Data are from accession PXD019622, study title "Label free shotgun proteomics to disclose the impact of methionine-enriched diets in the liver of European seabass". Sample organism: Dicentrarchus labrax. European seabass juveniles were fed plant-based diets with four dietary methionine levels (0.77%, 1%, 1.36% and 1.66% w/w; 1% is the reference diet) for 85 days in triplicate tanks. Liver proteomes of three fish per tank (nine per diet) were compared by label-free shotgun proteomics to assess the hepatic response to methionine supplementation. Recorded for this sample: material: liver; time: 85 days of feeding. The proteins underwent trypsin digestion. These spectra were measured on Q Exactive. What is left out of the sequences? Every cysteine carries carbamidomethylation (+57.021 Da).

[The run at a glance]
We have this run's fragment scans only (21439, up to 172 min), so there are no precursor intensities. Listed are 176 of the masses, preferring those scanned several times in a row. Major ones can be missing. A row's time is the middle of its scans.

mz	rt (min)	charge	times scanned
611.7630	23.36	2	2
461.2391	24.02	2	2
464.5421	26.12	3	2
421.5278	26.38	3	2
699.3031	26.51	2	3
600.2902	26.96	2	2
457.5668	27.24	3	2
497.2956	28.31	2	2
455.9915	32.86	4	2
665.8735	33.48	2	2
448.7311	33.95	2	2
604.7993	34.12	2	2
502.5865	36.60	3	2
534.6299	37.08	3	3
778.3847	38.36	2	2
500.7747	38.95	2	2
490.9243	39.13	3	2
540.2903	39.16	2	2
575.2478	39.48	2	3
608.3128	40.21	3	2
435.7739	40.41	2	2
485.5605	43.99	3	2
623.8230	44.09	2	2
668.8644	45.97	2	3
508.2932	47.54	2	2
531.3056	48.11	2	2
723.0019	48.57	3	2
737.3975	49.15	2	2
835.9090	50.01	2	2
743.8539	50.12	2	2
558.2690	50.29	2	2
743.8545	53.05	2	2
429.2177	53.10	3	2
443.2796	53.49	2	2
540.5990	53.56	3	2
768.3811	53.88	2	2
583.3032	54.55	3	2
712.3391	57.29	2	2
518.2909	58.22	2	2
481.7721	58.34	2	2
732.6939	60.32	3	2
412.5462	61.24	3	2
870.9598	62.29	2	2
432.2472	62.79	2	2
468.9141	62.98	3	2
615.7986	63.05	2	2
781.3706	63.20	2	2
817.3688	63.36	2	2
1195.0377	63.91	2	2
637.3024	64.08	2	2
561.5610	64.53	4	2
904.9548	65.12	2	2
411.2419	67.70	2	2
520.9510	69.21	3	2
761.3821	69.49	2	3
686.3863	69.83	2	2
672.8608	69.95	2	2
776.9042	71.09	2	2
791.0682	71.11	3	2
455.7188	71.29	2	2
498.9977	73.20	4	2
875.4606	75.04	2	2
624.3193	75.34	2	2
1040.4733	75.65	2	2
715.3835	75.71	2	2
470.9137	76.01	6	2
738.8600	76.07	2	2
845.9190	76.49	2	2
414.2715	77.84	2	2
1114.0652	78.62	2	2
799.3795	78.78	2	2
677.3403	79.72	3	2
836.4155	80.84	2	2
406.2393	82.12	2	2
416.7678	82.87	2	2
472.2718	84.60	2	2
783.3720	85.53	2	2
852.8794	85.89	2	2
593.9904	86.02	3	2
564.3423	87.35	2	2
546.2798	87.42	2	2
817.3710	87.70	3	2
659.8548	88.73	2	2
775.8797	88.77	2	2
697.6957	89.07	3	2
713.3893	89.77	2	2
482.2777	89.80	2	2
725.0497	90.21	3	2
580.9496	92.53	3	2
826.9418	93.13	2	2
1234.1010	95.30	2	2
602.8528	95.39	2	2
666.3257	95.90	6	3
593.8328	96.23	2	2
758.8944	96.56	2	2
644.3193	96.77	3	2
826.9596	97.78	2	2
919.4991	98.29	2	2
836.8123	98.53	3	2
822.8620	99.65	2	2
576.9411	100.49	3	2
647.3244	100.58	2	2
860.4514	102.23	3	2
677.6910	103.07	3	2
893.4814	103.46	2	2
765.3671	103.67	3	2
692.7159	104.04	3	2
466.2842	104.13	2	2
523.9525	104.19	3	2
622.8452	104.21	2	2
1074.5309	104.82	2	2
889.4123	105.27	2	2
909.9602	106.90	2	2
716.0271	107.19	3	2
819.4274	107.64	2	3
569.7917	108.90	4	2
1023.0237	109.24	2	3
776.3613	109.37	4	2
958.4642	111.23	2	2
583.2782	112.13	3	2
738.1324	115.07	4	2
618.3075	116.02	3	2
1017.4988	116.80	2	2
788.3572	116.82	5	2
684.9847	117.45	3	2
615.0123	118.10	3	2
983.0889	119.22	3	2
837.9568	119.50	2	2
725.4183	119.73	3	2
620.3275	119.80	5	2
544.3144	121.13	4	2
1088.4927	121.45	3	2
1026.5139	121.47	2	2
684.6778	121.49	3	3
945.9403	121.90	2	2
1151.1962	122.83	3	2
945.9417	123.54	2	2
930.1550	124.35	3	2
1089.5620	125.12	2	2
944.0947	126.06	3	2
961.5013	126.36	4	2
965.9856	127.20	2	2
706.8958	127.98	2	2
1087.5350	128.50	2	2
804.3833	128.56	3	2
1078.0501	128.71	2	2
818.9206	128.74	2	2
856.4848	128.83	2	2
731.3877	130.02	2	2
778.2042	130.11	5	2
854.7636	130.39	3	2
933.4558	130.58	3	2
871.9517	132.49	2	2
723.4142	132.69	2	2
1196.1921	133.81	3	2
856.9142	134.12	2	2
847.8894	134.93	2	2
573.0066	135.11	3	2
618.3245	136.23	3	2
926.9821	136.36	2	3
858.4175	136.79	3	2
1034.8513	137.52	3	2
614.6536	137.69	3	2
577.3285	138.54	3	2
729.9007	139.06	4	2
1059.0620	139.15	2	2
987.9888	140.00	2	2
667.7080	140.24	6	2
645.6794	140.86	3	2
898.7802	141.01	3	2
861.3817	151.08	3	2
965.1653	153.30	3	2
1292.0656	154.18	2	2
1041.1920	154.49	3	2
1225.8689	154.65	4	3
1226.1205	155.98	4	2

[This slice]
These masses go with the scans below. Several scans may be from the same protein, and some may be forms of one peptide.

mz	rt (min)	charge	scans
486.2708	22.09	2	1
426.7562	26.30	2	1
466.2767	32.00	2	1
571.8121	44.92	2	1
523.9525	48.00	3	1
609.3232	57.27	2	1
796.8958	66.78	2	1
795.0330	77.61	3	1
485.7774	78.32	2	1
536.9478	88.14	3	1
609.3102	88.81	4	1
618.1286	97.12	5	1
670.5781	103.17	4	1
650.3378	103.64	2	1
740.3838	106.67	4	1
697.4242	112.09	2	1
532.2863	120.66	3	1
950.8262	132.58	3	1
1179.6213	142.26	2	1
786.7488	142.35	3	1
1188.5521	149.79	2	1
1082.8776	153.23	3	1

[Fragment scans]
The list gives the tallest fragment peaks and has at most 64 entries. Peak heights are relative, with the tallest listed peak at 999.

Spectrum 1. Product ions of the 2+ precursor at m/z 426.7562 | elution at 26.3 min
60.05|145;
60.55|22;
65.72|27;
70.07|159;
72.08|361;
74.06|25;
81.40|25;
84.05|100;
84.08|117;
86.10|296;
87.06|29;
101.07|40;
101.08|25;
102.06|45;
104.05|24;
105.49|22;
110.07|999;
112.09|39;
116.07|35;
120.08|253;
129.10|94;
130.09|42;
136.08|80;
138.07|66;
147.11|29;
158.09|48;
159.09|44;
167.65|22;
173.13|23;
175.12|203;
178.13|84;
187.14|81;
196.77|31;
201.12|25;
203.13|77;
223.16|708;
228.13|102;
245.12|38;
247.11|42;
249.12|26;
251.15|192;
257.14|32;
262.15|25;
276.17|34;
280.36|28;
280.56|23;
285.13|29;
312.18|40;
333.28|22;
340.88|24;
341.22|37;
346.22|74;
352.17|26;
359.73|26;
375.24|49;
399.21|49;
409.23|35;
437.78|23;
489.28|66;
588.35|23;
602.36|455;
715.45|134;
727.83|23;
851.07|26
Best candidate: HILNISR
Confidence: very high
Matched peaks:
m/z 60.05: immonium S
m/z 86.10: immonium L/I
m/z 87.06: immonium N
m/z 110.07: immonium H
m/z 112.09: immonium R-NH3
m/z 158.09: y1-NH3
m/z 173.13: int. IS-CO
m/z 175.12: y1
m/z 201.12: int. IS
m/z 223.16: a2
m/z 228.13: int. LN
m/z 245.12: y2-NH3
m/z 251.15: b2
m/z 262.15: y2
m/z 341.22: int. ILN
m/z 346.22: b3-H2O
m/z 375.24: y3
m/z 489.28: y4
m/z 602.36: y5
m/z 715.45: y6

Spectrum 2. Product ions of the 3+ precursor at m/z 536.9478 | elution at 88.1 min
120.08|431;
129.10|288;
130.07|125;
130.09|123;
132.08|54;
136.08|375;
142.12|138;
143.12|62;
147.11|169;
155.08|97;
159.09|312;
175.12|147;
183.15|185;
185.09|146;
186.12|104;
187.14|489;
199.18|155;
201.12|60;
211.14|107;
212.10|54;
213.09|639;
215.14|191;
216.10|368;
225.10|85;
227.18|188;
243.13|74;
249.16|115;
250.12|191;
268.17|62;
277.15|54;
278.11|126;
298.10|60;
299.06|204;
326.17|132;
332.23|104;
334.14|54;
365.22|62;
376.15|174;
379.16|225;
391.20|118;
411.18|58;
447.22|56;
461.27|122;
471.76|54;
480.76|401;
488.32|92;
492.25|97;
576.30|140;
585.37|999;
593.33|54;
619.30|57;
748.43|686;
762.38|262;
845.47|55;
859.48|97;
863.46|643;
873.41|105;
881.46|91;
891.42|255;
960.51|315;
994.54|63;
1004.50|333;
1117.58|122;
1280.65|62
Best candidate: ITNYLLEWDEGKK
Confidence: very high
Matched peaks:
m/z 129.10: y1-H2O
m/z 130.09: y1-NH3
m/z 136.08: immonium Y
m/z 147.11: y1
m/z 159.09: immonium W
m/z 187.14: a2
m/z 215.14: b2
m/z 332.23: y3
m/z 379.16: int. TNY
m/z 391.20: int. NYL
m/z 461.27: y4
m/z 492.25: b4
m/z 576.30: y5
m/z 762.38: y6
m/z 873.41: y7-H2O
m/z 891.42: y7
m/z 1004.50: y8
m/z 1117.58: y9
m/z 1280.65: y10

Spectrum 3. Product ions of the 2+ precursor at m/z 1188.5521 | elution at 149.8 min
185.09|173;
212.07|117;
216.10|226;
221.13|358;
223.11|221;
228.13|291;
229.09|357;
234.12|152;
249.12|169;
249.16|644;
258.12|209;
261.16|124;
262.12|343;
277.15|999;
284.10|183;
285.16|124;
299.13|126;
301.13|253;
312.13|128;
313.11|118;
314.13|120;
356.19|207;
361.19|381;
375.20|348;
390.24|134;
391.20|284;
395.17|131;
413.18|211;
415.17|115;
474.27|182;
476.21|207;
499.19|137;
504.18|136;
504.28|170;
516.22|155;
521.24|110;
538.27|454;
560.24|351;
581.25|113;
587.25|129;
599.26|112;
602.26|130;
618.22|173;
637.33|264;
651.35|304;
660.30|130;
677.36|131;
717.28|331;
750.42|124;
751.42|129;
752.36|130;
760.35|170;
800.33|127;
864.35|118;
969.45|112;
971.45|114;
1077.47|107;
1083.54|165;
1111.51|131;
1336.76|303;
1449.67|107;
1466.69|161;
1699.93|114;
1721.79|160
Best candidate: IYINFVDMDAANVAWNNTTFG
Confidence: high
Matched peaks:
m/z 223.11: y2
m/z 249.16: a2
m/z 277.15: b2
m/z 285.16: int. ANV
m/z 356.19: int. AANV
m/z 361.19: int. NFV
m/z 375.20: int. INF
m/z 390.24: b3
m/z 391.20: int. YIN
m/z 415.17: int. WNN
m/z 474.27: int. INFV
m/z 476.21: int. NFVD
m/z 504.28: b4
m/z 516.22: int. WNNT
m/z 521.24: y5-H2O
m/z 538.27: int. YINF
m/z 651.35: b5
m/z 750.42: b6
m/z 1111.51: b9
m/z 1449.67: b13-NH3
m/z 1466.69: b13

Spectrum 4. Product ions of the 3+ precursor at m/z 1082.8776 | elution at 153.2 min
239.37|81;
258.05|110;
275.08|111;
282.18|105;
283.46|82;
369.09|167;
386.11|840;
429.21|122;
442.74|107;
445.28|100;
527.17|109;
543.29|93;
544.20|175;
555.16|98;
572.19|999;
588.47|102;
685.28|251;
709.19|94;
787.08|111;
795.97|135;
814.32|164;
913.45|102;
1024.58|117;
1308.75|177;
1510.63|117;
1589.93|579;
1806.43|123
Best candidate: CNQ[Ammonia-loss]WLEWEATDLQPALLQALHMAVLQGK
Confidence: very low
Not ruled out: CN[Ammonia-loss]QWLEWEATDLQPALLQALHMAVLQGK (very low)
The peaks do not settle the modification site.
Matched peaks (first sequence):
m/z 258.05: b2-NH3
m/z 275.08: b2
m/z 282.18: int. PAL
m/z 369.09: b3-NH3
m/z 386.11: b3
m/z 429.21: int. WLE
m/z 445.28: y4
m/z 544.20: a4
m/z 555.16: b4-NH3
m/z 572.19: b4
m/z 685.28: b5
m/z 814.32: b6
m/z 1308.75: y12
m/z 1589.93: y15

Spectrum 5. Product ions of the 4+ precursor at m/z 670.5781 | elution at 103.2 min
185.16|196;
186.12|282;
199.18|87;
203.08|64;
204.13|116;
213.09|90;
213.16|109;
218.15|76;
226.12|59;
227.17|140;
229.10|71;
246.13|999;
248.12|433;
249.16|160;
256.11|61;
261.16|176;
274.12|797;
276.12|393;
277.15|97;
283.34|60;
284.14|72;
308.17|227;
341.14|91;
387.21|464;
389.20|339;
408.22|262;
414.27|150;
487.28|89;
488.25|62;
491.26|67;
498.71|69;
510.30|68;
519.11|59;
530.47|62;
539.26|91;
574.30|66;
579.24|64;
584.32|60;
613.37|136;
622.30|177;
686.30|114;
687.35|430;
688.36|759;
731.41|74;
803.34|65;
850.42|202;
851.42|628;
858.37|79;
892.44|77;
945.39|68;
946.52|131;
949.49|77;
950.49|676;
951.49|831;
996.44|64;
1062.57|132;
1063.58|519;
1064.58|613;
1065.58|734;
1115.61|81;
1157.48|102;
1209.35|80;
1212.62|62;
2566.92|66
Best candidate: AMGKPVQYIAVHINPDQMM[Oxidation]MFGGK
Confidence: moderate
Not ruled out: AMGKPVQYIAVHINPDQM[Oxidation]MMFGGK (very low)
The peaks do not settle the modification site.
Matched peaks (first sequence):
m/z 186.12: y2-H2O
m/z 203.08: b2
m/z 204.13: y2
m/z 261.16: y3
m/z 408.22: y4
m/z 539.26: y5
m/z 579.24: y10^2
m/z 584.32: b6
m/z 622.30: y6-CH4SO
m/z 686.30: y6
m/z 945.39: y8
m/z 1157.48: y10

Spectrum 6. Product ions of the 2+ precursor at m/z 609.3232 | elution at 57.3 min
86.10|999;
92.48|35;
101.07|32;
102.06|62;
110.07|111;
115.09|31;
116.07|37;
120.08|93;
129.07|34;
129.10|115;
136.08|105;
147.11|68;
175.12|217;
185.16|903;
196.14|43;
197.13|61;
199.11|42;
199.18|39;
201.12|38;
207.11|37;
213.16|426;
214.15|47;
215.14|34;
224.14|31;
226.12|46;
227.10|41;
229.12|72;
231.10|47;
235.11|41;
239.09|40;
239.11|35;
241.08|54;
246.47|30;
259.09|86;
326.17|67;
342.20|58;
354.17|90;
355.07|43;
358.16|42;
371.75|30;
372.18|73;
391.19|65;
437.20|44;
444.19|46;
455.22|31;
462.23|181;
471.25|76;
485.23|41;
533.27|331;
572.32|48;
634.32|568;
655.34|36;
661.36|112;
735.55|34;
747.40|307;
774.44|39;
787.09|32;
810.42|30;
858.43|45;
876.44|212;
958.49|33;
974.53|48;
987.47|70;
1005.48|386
Best candidate: LVEELTAATDR
Confidence: very high
Matched peaks:
m/z 86.10: immonium L/I
m/z 102.06: immonium E
m/z 175.12: y1
m/z 185.16: a2
m/z 197.13: int. LT-H2O
m/z 201.12: int. VE-CO
m/z 213.16: b2
m/z 215.14: int. LT
m/z 229.12: int. VE
m/z 231.10: int. EE-CO
m/z 241.08: int. EE-H2O
m/z 259.09: int. EE
m/z 342.20: b3
m/z 354.17: int. EEL-H2O
m/z 358.16: int. VEE
m/z 372.18: int. EEL
m/z 391.19: y3
m/z 462.23: y4
m/z 471.25: b4
m/z 533.27: y5
m/z 634.32: y6
m/z 747.40: y7
m/z 858.43: y8-H2O
m/z 876.44: y8
m/z 987.47: y9-H2O
m/z 1005.48: y9

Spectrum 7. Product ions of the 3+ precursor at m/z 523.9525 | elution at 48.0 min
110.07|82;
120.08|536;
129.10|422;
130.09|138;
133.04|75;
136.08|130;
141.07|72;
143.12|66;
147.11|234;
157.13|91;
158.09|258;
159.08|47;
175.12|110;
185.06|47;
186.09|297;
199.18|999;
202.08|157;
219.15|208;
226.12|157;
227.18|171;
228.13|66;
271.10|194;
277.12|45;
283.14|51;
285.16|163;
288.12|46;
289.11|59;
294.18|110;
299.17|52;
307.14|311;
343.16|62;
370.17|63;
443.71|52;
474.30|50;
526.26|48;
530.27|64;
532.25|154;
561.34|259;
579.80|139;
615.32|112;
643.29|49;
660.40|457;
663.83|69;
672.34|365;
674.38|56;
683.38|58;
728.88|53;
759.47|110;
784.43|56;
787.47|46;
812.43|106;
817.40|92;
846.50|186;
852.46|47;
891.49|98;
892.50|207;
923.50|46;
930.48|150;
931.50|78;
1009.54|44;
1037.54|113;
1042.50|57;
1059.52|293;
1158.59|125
Best candidate: LINAVELREPQCK
Confidence: very high
Matched peaks:
m/z 129.10: y1-H2O
m/z 130.09: y1-NH3
m/z 133.04: immonium C(cam)
m/z 147.11: y1
m/z 199.18: a2
m/z 227.18: b2
m/z 285.16: int. NAV
m/z 299.17: int. INA
m/z 307.14: y2
m/z 530.27: y8^2
m/z 532.25: y4
m/z 579.80: y9^2
m/z 615.32: y10^2
m/z 643.29: y5-H2O
m/z 663.83: y11-NH3^2
m/z 672.34: y11^2
m/z 728.88: y12^2
m/z 817.40: y6
m/z 930.48: y7
m/z 1042.50: y8-NH3
m/z 1059.52: y8
m/z 1158.59: y9

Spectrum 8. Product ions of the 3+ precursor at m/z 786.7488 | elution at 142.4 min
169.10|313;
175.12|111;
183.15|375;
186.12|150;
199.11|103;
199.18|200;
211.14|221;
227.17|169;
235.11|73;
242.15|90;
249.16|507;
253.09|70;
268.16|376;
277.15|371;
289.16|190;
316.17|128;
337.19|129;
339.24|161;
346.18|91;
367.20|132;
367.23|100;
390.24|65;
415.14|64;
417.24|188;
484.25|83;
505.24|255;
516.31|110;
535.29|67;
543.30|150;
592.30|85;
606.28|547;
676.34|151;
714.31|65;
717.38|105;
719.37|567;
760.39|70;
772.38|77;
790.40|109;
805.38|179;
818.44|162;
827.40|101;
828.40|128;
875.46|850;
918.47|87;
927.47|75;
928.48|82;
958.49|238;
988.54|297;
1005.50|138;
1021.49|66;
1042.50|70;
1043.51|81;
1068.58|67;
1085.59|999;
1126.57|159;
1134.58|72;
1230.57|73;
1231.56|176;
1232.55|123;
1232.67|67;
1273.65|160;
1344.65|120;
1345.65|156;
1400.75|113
Best candidate: YILSDPTPAPAFPLGVLTSENR
Confidence: very high
Matched peaks:
m/z 169.10: int. PA
m/z 175.12: y1
m/z 183.15: int. PL-CO
m/z 199.11: int. PT
m/z 199.18: int. IL-CO
m/z 211.14: int. PL
m/z 227.17: int. IL
m/z 249.16: a2
m/z 268.16: int. PLG
m/z 277.15: b2
m/z 289.16: y2
m/z 316.17: int. PAF
m/z 337.19: int. PAPA
m/z 367.20: int. PTPA
m/z 367.23: int. PLGV
m/z 390.24: b3
m/z 484.25: int. PAPAF
m/z 505.24: y4
m/z 535.29: int. PTPAPA
m/z 543.30: y10^2
m/z 592.30: b5
m/z 606.28: y5
m/z 719.37: y6
m/z 772.38: b7-H2O
m/z 790.40: b7
m/z 818.44: y7
m/z 875.46: y8
m/z 958.49: b9
m/z 988.54: y9
m/z 1085.59: y10
m/z 1126.57: b11
m/z 1232.67: y11
m/z 1273.65: b12
m/z 1400.75: y13

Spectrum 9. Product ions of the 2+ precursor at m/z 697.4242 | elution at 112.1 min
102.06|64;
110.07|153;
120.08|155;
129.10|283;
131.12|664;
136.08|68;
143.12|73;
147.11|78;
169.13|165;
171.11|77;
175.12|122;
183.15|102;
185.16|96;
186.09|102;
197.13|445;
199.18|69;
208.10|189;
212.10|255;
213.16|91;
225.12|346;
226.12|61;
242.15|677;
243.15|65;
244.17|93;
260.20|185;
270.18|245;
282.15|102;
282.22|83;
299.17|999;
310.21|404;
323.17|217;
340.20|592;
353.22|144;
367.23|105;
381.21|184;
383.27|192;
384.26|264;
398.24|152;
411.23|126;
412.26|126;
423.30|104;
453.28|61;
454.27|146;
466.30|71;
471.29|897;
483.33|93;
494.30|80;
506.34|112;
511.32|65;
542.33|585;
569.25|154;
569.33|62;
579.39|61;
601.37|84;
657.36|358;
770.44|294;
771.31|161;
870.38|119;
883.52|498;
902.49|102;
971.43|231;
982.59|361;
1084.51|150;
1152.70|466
Best candidate: LQGLVLIDAPNKL
Confidence: very high
Matched peaks:
m/z 143.12: int. GL-CO
m/z 171.11: int. GL
m/z 185.16: int. LV-CO
m/z 186.09: int. QG
m/z 212.10: int. PN
m/z 213.16: int. LV
m/z 225.12: b2-NH3
m/z 242.15: b2
m/z 243.15: int. NK
m/z 260.20: y2
m/z 270.18: int. GLV
m/z 282.15: b3-NH3
m/z 299.17: b3
m/z 340.20: int. PNK
m/z 383.27: int. GLVL
m/z 384.26: a4
m/z 398.24: int. QGLV
m/z 411.23: int. APNK
m/z 412.26: b4
m/z 453.28: y4-H2O
m/z 454.27: y4-NH3
m/z 471.29: y4
m/z 483.33: a5
m/z 494.30: b5-NH3
m/z 511.32: b5
m/z 542.33: y5
m/z 657.36: y6
m/z 770.44: y7
m/z 883.52: y8
m/z 982.59: y9
m/z 1152.70: y11

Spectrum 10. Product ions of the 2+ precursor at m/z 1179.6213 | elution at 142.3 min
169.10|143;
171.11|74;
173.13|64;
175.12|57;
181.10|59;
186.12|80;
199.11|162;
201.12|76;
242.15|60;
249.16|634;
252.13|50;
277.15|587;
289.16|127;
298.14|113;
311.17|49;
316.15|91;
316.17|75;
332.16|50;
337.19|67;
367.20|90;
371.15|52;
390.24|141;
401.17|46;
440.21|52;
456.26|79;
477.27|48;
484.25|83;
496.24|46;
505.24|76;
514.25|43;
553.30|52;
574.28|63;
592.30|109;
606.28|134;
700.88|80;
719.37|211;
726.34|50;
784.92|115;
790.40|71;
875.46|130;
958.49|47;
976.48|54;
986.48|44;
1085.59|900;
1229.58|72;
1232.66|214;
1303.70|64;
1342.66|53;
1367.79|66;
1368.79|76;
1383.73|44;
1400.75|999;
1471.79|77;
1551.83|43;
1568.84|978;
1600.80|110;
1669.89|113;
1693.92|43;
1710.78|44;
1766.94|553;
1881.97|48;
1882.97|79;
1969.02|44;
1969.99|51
Same neutral mass as scan 8, in a different charge state and at about the same time. Recurring here: that scan's y2, y4, y5, y6, y8, y10, y11 and y13.
Best candidate: YILSDPTPAPAFPLGVLTSENR
Confidence: very high
Matched peaks:
m/z 169.10: int. PA
m/z 171.11: int. LG
m/z 173.13: int. LS-CO
m/z 175.12: y1
m/z 181.10: int. PT-H2O
m/z 199.11: int. PT
m/z 201.12: int. LS
m/z 249.16: a2
m/z 277.15: b2
m/z 289.16: y2
m/z 298.14: int. LSD-H2O
m/z 316.15: int. LSD
m/z 316.17: int. PAF
m/z 337.19: int. PAPA
m/z 367.20: int. PTPA
m/z 390.24: b3
m/z 401.17: int. SDPT
m/z 477.27: b4
m/z 484.25: int. PAPAF
m/z 505.24: y4
m/z 574.28: b5-H2O
m/z 592.30: b5
m/z 606.28: y5
m/z 700.88: y13^2
m/z 719.37: y6
m/z 784.92: y15^2
m/z 790.40: b7
m/z 875.46: y8
m/z 958.49: b9
m/z 976.48: y19-NH3^2
m/z 1085.59: y10
m/z 1232.66: y11
m/z 1303.70: y12
m/z 1383.73: y13-NH3
m/z 1400.75: y13
m/z 1471.79: y14
m/z 1568.84: y15
m/z 1669.89: y16
m/z 1766.94: y17
m/z 1881.97: y18
m/z 1882.97: y18+i

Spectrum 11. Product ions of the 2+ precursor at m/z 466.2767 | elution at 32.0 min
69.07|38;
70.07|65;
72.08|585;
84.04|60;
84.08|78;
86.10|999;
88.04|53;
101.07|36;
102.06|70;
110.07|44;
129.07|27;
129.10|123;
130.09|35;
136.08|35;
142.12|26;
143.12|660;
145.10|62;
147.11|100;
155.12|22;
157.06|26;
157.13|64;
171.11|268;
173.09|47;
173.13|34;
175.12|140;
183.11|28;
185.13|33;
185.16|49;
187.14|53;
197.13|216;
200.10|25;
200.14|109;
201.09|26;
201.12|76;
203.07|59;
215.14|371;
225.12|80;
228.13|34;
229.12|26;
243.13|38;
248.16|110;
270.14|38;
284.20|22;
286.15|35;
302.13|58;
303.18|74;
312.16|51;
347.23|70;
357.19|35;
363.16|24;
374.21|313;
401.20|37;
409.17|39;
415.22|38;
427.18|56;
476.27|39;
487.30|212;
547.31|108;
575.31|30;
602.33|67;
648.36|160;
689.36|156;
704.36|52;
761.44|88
Best candidate: AVITAEVTK
Confidence: very high
Matched peaks:
m/z 72.08: immonium V
m/z 84.04: immonium E-H2O
m/z 84.08: immonium K-NH3
m/z 86.10: immonium L/I
m/z 102.06: immonium E
m/z 129.10: y1-H2O
m/z 130.09: y1-NH3
m/z 143.12: a2
m/z 145.10: int. TA-CO
m/z 147.11: y1
m/z 171.11: b2
m/z 173.09: int. TA
m/z 173.13: int. VT-CO
m/z 183.11: int. VT-H2O
m/z 187.14: int. IT-CO
m/z 197.13: int. IT-H2O
m/z 201.09: int. AE
m/z 201.12: int. VT
m/z 215.14: int. IT
m/z 229.12: int. EV
m/z 248.16: y2
m/z 284.20: b3
m/z 302.13: int. TAE
m/z 347.23: y3
m/z 401.20: int. TAEV
m/z 415.22: int. ITAE
m/z 476.27: y4
m/z 547.31: y5
m/z 648.36: y6
m/z 761.44: y7

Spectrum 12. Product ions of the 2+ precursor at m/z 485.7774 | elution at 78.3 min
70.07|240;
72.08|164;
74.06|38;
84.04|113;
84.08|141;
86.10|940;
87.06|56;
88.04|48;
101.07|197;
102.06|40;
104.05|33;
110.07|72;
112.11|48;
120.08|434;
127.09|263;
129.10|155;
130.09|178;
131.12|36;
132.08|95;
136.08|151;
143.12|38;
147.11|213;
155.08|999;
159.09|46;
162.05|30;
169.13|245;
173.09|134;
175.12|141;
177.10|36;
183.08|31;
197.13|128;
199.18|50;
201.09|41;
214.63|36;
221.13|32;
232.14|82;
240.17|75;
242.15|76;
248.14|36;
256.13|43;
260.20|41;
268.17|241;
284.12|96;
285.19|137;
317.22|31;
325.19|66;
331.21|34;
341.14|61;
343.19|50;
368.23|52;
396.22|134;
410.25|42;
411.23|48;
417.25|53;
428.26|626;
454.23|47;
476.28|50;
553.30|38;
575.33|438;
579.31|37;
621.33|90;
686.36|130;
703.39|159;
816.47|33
Best candidate: GPLQHKYK
Confidence: high
Matched peaks:
m/z 70.07: immonium P
m/z 84.04: immonium Q-NH3
m/z 84.08: immonium K-NH3
m/z 86.10: immonium L/I
m/z 101.07: immonium Q
m/z 110.07: immonium H
m/z 127.09: a2
m/z 129.10: y1-H2O
m/z 130.09: y1-NH3
m/z 136.08: immonium Y
m/z 147.11: y1
m/z 155.08: b2
m/z 240.17: a3
m/z 242.15: int. LQ
m/z 268.17: b3
m/z 368.23: a4
m/z 396.22: b4
m/z 575.33: y4
m/z 686.36: y5-NH3
m/z 703.39: y5
m/z 816.47: y6

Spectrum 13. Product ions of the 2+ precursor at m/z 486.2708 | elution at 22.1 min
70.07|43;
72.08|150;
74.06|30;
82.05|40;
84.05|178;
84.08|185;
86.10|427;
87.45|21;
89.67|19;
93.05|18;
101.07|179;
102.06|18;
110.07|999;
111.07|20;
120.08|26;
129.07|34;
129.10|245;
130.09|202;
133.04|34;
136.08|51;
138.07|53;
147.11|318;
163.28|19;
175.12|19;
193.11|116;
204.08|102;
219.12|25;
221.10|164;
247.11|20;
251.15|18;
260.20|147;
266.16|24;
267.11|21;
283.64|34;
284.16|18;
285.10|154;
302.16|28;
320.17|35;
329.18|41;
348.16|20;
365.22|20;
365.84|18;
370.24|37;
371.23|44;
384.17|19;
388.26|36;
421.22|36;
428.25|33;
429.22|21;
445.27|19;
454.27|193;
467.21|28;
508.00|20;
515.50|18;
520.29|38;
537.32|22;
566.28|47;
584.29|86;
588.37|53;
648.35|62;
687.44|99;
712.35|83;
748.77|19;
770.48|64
Best candidate: HM[Oxidation]VTVQIK
Confidence: very high
Matched peaks:
m/z 72.08: immonium V
m/z 74.06: immonium T
m/z 84.05: immonium Q-NH3
m/z 84.08: immonium K-NH3
m/z 86.10: immonium L/I
m/z 101.07: immonium Q
m/z 110.07: immonium H
m/z 129.10: y1-H2O
m/z 130.09: y1-NH3
m/z 147.11: y1
m/z 219.12: int. M[Oxidation]V-CO
m/z 221.10: b2-CH4SO
m/z 247.11: int. M[Oxidation]V
m/z 260.20: y2
m/z 283.64: b5-H2O^2
m/z 285.10: b2
m/z 320.17: b3-CH4SO
m/z 329.18: int. TVQ
m/z 348.16: int. M[Oxidation]VT
m/z 370.24: y3-H2O
m/z 371.23: y3-NH3
m/z 384.17: b3
m/z 388.26: y3
m/z 421.22: b4-CH4SO
m/z 428.25: int. VTVQ
m/z 454.27: p-CH4SO^2
m/z 467.21: b4-H2O
m/z 520.29: b5-CH4SO
m/z 566.28: b5-H2O
m/z 584.29: b5
m/z 588.37: y5
m/z 648.35: b6-CH4SO
m/z 687.44: y6
m/z 712.35: b6
m/z 770.48: y7-CH4SO

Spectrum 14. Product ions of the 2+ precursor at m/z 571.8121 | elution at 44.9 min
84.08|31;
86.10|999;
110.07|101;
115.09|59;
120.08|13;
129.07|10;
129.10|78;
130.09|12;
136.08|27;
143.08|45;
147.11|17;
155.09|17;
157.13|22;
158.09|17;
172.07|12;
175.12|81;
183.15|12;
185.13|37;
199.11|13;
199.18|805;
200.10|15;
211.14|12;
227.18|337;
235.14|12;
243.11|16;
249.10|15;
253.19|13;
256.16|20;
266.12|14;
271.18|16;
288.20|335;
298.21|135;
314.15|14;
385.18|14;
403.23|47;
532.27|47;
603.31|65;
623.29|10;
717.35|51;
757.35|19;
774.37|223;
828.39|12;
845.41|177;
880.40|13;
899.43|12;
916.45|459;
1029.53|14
Best candidate: LIAAGNAEDLR
Confidence: very high
Matched peaks:
m/z 86.10: immonium L/I
m/z 115.09: int. AA-CO
m/z 129.07: int. AG
m/z 143.08: int. AA
m/z 157.13: int. IA-CO
m/z 158.09: y1-NH3
m/z 172.07: int. GN
m/z 175.12: y1
m/z 185.13: int. IA
m/z 199.18: a2
m/z 200.10: int. AAG
m/z 227.18: b2
m/z 243.11: int. AGN
m/z 256.16: int. IAA
m/z 271.18: y2-NH3
m/z 288.20: y2
m/z 298.21: b3
m/z 314.15: int. AAGN
m/z 403.23: y3
m/z 532.27: y4
m/z 603.31: y5
m/z 717.35: y6
m/z 757.35: y7-NH3
m/z 774.37: y7
m/z 828.39: y8-NH3
m/z 845.41: y8
m/z 899.43: y9-NH3
m/z 916.45: y9
m/z 1029.53: y10

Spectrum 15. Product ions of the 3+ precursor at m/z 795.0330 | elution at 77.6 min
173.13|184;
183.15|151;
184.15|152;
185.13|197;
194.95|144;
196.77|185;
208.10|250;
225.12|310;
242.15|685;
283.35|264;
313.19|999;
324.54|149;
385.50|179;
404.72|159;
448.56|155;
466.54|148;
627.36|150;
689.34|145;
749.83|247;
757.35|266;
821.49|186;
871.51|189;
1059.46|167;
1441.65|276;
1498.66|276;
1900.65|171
Best candidate: IQAISDAGEGPFSDTHTFCTTK
Confidence: low
Matched peaks:
m/z 185.13: int. AI
m/z 225.12: b2-NH3
m/z 242.15: b2
m/z 313.19: b3
m/z 749.83: y13^2
m/z 757.35: y6
m/z 1059.46: b20-H2O^2
m/z 1441.65: y12
m/z 1498.66: y13

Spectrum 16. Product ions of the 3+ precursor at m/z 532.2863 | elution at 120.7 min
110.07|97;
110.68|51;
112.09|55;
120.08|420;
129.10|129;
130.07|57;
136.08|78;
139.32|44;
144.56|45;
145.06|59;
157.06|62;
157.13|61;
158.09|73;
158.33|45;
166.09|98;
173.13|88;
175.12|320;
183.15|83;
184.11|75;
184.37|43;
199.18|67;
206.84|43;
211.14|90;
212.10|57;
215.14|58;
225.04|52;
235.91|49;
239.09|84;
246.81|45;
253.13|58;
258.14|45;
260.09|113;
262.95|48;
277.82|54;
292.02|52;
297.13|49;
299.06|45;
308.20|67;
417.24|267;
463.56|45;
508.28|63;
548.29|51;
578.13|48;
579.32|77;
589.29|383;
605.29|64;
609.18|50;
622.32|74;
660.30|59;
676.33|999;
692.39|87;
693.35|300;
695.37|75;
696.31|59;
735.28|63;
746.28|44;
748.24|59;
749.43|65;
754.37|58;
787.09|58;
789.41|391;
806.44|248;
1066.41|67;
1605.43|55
Best candidate: NPPLAEALLSGDLER
Confidence: very high
Matched peaks:
m/z 112.09: immonium R-NH3
m/z 145.06: int. SG
m/z 158.09: y1-NH3
m/z 175.12: y1
m/z 183.15: int. PL-CO
m/z 184.11: a2
m/z 211.14: int. PL
m/z 212.10: b2
m/z 258.14: int. LSG
m/z 260.09: int. SGD
m/z 308.20: int. PPL
m/z 417.24: y3
m/z 508.28: int. PPLAE
m/z 579.32: int. PPLAEA
m/z 589.29: y5
m/z 605.29: b6-NH3
m/z 622.32: b6
m/z 676.33: y6
m/z 693.35: b7
m/z 789.41: y7
m/z 806.44: b8

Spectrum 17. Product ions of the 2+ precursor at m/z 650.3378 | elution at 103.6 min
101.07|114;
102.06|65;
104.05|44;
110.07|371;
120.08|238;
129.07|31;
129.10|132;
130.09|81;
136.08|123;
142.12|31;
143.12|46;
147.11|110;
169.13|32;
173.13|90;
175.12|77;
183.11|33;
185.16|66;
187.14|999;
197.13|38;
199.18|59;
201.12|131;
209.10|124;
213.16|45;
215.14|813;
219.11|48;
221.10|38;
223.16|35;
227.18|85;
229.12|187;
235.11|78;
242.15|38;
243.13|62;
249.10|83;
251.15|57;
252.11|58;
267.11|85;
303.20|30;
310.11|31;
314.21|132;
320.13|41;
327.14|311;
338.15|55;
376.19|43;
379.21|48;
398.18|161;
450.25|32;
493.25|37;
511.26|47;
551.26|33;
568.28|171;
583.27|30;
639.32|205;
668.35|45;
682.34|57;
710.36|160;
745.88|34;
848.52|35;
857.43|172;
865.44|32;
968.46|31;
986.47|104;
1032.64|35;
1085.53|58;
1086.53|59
Best candidate: TLVEFAAGLAHNG
Confidence: very high
Matched peaks:
m/z 101.07: int. AG-CO
m/z 102.06: immonium E
m/z 110.07: immonium H
m/z 120.08: immonium F
m/z 129.07: int. AG
m/z 185.16: int. LV-CO
m/z 187.14: a2
m/z 197.13: b2-H2O
m/z 201.12: int. VE-CO
m/z 209.10: int. AH
m/z 213.16: int. LV
m/z 215.14: b2
m/z 219.11: int. FA
m/z 229.12: int. VE
m/z 242.15: int. AGL
m/z 252.11: int. HN
m/z 310.11: y3-NH3
m/z 314.21: b3
m/z 327.14: y3
m/z 376.19: int. VEF
m/z 379.21: int. GLAH
m/z 398.18: y4
m/z 511.26: y5
m/z 551.26: y6-NH3
m/z 568.28: y6
m/z 639.32: y7
m/z 710.36: y8
m/z 857.43: y9
m/z 968.46: y10-H2O
m/z 986.47: y10
m/z 1085.53: y11
m/z 1086.53: y11+i

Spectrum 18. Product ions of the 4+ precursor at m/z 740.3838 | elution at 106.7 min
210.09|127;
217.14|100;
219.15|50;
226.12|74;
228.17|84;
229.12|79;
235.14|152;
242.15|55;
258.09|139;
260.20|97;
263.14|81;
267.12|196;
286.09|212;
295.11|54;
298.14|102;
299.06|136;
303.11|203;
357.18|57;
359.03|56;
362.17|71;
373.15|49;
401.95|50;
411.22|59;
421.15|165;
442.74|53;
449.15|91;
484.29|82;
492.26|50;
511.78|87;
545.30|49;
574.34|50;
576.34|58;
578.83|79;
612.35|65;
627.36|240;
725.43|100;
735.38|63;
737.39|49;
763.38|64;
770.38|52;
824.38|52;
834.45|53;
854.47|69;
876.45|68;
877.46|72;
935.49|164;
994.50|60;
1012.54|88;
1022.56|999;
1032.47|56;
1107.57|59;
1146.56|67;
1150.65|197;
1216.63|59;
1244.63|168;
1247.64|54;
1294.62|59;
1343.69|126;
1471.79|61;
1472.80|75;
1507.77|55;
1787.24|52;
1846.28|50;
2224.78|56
Best candidate: GNMYVFDIVDRDGNLVKPAEIQSHLK
Confidence: high
Matched peaks:
m/z 260.20: y2
m/z 286.09: b3-NH3
m/z 298.14: int. PAE
m/z 303.11: b3
m/z 362.17: int. VFD
m/z 411.22: int. PAEI
m/z 449.15: b4-NH3
m/z 484.29: y4
m/z 511.78: y9^2
m/z 612.35: y5
m/z 725.43: y6
m/z 854.47: y7
m/z 1022.56: y9
m/z 1150.65: y10

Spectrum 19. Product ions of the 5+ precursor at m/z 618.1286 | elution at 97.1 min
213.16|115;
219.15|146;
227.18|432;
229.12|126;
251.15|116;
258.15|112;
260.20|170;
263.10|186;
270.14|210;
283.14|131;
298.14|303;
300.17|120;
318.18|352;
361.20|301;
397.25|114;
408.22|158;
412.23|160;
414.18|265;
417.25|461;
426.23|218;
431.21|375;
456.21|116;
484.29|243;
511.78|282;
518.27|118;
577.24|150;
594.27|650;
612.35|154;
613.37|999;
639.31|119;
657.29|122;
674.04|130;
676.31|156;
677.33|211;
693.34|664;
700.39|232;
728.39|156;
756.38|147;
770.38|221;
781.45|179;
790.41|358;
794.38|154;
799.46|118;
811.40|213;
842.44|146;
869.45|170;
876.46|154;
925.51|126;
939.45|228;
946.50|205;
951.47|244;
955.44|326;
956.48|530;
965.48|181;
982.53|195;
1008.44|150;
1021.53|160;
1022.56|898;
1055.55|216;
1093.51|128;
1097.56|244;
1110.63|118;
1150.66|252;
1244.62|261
Against scan 18, the neutral mass is about 128.10 Da heavier. Recurring here: scan 18's y2, y4, y5, y9, y9^2 and y10. Shifted by that mass: that scan's b3 to 431.21 (b4 here).
Best candidate: KGNMYVFDIVDRDGNLVKPAEIQSHLK
Confidence: very high
Matched peaks:
m/z 260.20: y2
m/z 283.14: b3-NH3
m/z 298.14: int. PAE
m/z 300.17: b3
m/z 397.25: y3
m/z 414.18: b4-NH3
m/z 417.25: y11^3
m/z 426.23: int. KPAE
m/z 431.21: b4
m/z 484.29: y4
m/z 511.78: y9^2
m/z 577.24: b5-NH3
m/z 594.27: b5
m/z 612.35: y5
m/z 676.31: b6-NH3
m/z 693.34: b6
m/z 925.51: y8
m/z 955.44: b8
m/z 1022.56: y9
m/z 1150.66: y10
Likely interfering peptide: LITSVADVVNNDPVVGNK (3+), giving b2 227.18, y3 318.18, y6 613.37, b7 700.39, y7 728.39, b8 799.46, y8 842.44, y9 956.48, y10 1055.55

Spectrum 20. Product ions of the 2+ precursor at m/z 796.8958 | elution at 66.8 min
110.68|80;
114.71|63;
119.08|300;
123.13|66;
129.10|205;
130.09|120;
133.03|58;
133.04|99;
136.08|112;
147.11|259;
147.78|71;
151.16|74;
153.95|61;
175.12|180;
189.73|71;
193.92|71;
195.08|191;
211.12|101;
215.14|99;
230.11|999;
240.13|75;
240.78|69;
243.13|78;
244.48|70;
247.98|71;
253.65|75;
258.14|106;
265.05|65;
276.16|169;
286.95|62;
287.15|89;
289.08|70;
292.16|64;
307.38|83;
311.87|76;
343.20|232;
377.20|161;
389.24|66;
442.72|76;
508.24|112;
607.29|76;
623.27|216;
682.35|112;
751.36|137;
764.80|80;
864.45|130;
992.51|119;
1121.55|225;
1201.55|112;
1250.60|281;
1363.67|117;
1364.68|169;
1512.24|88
Best candidate: TQLEEQLKDMTEK
Confidence: very high
Matched peaks:
m/z 129.10: y1-H2O
m/z 130.09: y1-NH3
m/z 147.11: y1
m/z 215.14: int. LE-CO
m/z 230.11: b2
m/z 243.13: int. LE
m/z 258.14: y2-H2O
m/z 276.16: y2
m/z 343.20: b3
m/z 377.20: y3
m/z 508.24: y4
m/z 623.27: y5
m/z 682.35: y11^2
m/z 751.36: y6
m/z 864.45: y7
m/z 992.51: y8
m/z 1121.55: y9
m/z 1250.60: y10
m/z 1363.67: y11
m/z 1364.68: y11+i

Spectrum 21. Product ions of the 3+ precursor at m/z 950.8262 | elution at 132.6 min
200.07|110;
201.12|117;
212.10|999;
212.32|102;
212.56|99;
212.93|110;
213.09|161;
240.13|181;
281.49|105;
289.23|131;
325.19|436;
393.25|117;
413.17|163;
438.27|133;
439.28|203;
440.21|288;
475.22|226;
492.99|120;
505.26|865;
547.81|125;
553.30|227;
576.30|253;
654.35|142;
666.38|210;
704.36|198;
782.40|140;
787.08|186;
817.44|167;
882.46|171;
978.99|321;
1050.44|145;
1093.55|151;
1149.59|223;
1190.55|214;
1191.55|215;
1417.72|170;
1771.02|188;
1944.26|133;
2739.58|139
Best candidate: IDPNILLDPADEKLLEEDIQAPSSSK
Confidence: high
Matched peaks:
m/z 201.12: a2
m/z 325.19: int. PNI
m/z 413.17: int. PADE
m/z 438.27: int. PNIL
m/z 440.21: b4
m/z 505.26: y5
m/z 553.30: b5
m/z 576.30: y6
m/z 654.35: int. PADEKL
m/z 666.38: b6
m/z 704.36: y7
m/z 817.44: y8
m/z 978.99: y18^2
m/z 1149.59: y21^2
m/z 1190.55: y11
m/z 1191.55: y11+i
m/z 1417.72: b13-NH3

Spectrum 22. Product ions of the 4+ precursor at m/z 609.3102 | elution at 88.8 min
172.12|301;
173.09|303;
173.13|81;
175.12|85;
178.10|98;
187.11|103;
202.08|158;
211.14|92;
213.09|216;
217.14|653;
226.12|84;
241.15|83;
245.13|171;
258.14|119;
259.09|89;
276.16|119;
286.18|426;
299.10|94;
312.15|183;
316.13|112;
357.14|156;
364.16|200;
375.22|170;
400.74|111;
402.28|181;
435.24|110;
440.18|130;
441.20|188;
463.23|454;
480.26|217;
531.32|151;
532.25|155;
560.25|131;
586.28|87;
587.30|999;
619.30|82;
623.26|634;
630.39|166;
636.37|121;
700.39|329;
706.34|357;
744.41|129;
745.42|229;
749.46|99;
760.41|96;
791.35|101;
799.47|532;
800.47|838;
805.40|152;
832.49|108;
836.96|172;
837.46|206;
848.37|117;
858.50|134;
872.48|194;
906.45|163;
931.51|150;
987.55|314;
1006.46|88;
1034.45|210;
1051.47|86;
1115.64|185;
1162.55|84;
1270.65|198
Best candidate: MLSNNMASVEELKEIDVEVRK
Confidence: high
Matched peaks:
m/z 217.14: a2
m/z 245.13: b2
m/z 258.14: int. ASV
m/z 316.13: int. SNN
m/z 402.28: y3
m/z 531.32: y4
m/z 532.25: a5
m/z 560.25: b5
m/z 630.39: y5
m/z 745.42: y6
m/z 836.96: y14^2
m/z 837.46: y14^2+i
m/z 858.50: y7
m/z 872.48: y15^2
m/z 987.55: y8
m/z 1115.64: y9

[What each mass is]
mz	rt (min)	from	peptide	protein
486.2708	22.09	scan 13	HM[Oxidation]VTVQIK	dsc2l
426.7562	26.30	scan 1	HILNISR	mars1
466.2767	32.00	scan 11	AVITAEVTK	mars1
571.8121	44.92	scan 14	LIAAGNAEDLR	cpt2
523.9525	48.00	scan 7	LINAVELREPQCK	mars1
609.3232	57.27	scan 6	LVEELTAATDR	rufy1
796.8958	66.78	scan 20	TQLEEQLKDMTEK	grpel1
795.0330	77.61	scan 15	IQAISDAGEGPFSDTHTFCTTK (uncertain)	fndc3ba, if the peptide is right
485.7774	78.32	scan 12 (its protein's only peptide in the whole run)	GPLQHKYK	kmt2ba (rests on one peptide)
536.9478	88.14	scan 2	ITNYLLEWDEGKK	fndc3ba
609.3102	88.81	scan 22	MLSNNMASVEELKEIDVEVRK	pdha1a
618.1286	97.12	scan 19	KGNMYVFDIVDRDGNLVKPAEIQSHLK	cpt2
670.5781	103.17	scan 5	AMGKPVQYIAVHINPDQMM[Oxidation]MFGGK (site uncertain)	mif
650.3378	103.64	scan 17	TLVEFAAGLAHNG	lap3
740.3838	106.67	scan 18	GNMYVFDIVDRDGNLVKPAEIQSHLK	cpt2
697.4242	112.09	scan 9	LQGLVLIDAPNKL	PRHOXNB
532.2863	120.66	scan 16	NPPLAEALLSGDLER	ddi2
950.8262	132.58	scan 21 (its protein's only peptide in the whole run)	IDPNILLDPADEKLLEEDIQAPSSSK	RNA polymerase II-associated factor 1 homolog (A0A8C4I6J0) (rests on one peptide)
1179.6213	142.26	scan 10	YILSDPTPAPAFPLGVLTSENR	cpt2
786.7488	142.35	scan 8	YILSDPTPAPAFPLGVLTSENR	cpt2
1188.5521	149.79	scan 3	IYINFVDMDAANVAWNNTTFG	mif
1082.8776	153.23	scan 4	CNQ[Ammonia-loss]WLEWEATDLQPALLQALHMAVLQGK (only a guess)	mars1, if the peptide is right

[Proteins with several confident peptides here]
- Scans 1, 7 and 11: 3 peptides of Methionine--tRNA ligase, cytoplasmic (mars1, A0A8C4E8Q1). These scans cover residues 427-439, 710-716 and 893-901 of its 927 residues. Scan 4 may belong here too.
- Scans 3 and 5: 2 peptides of Macrophage migration inhibitory factor (mif, E1UJ68). These scans cover residues 30-53 and 95-115 of its 115 residues.
- Scans 8, 10, 14, 18 and 19: 4 peptides of Carnitine O-palmitoyltransferase 2, mitochondrial (cpt2, A0A8C4GJM7). These scans cover residues 257-305 and 315-325 of its 666 residues.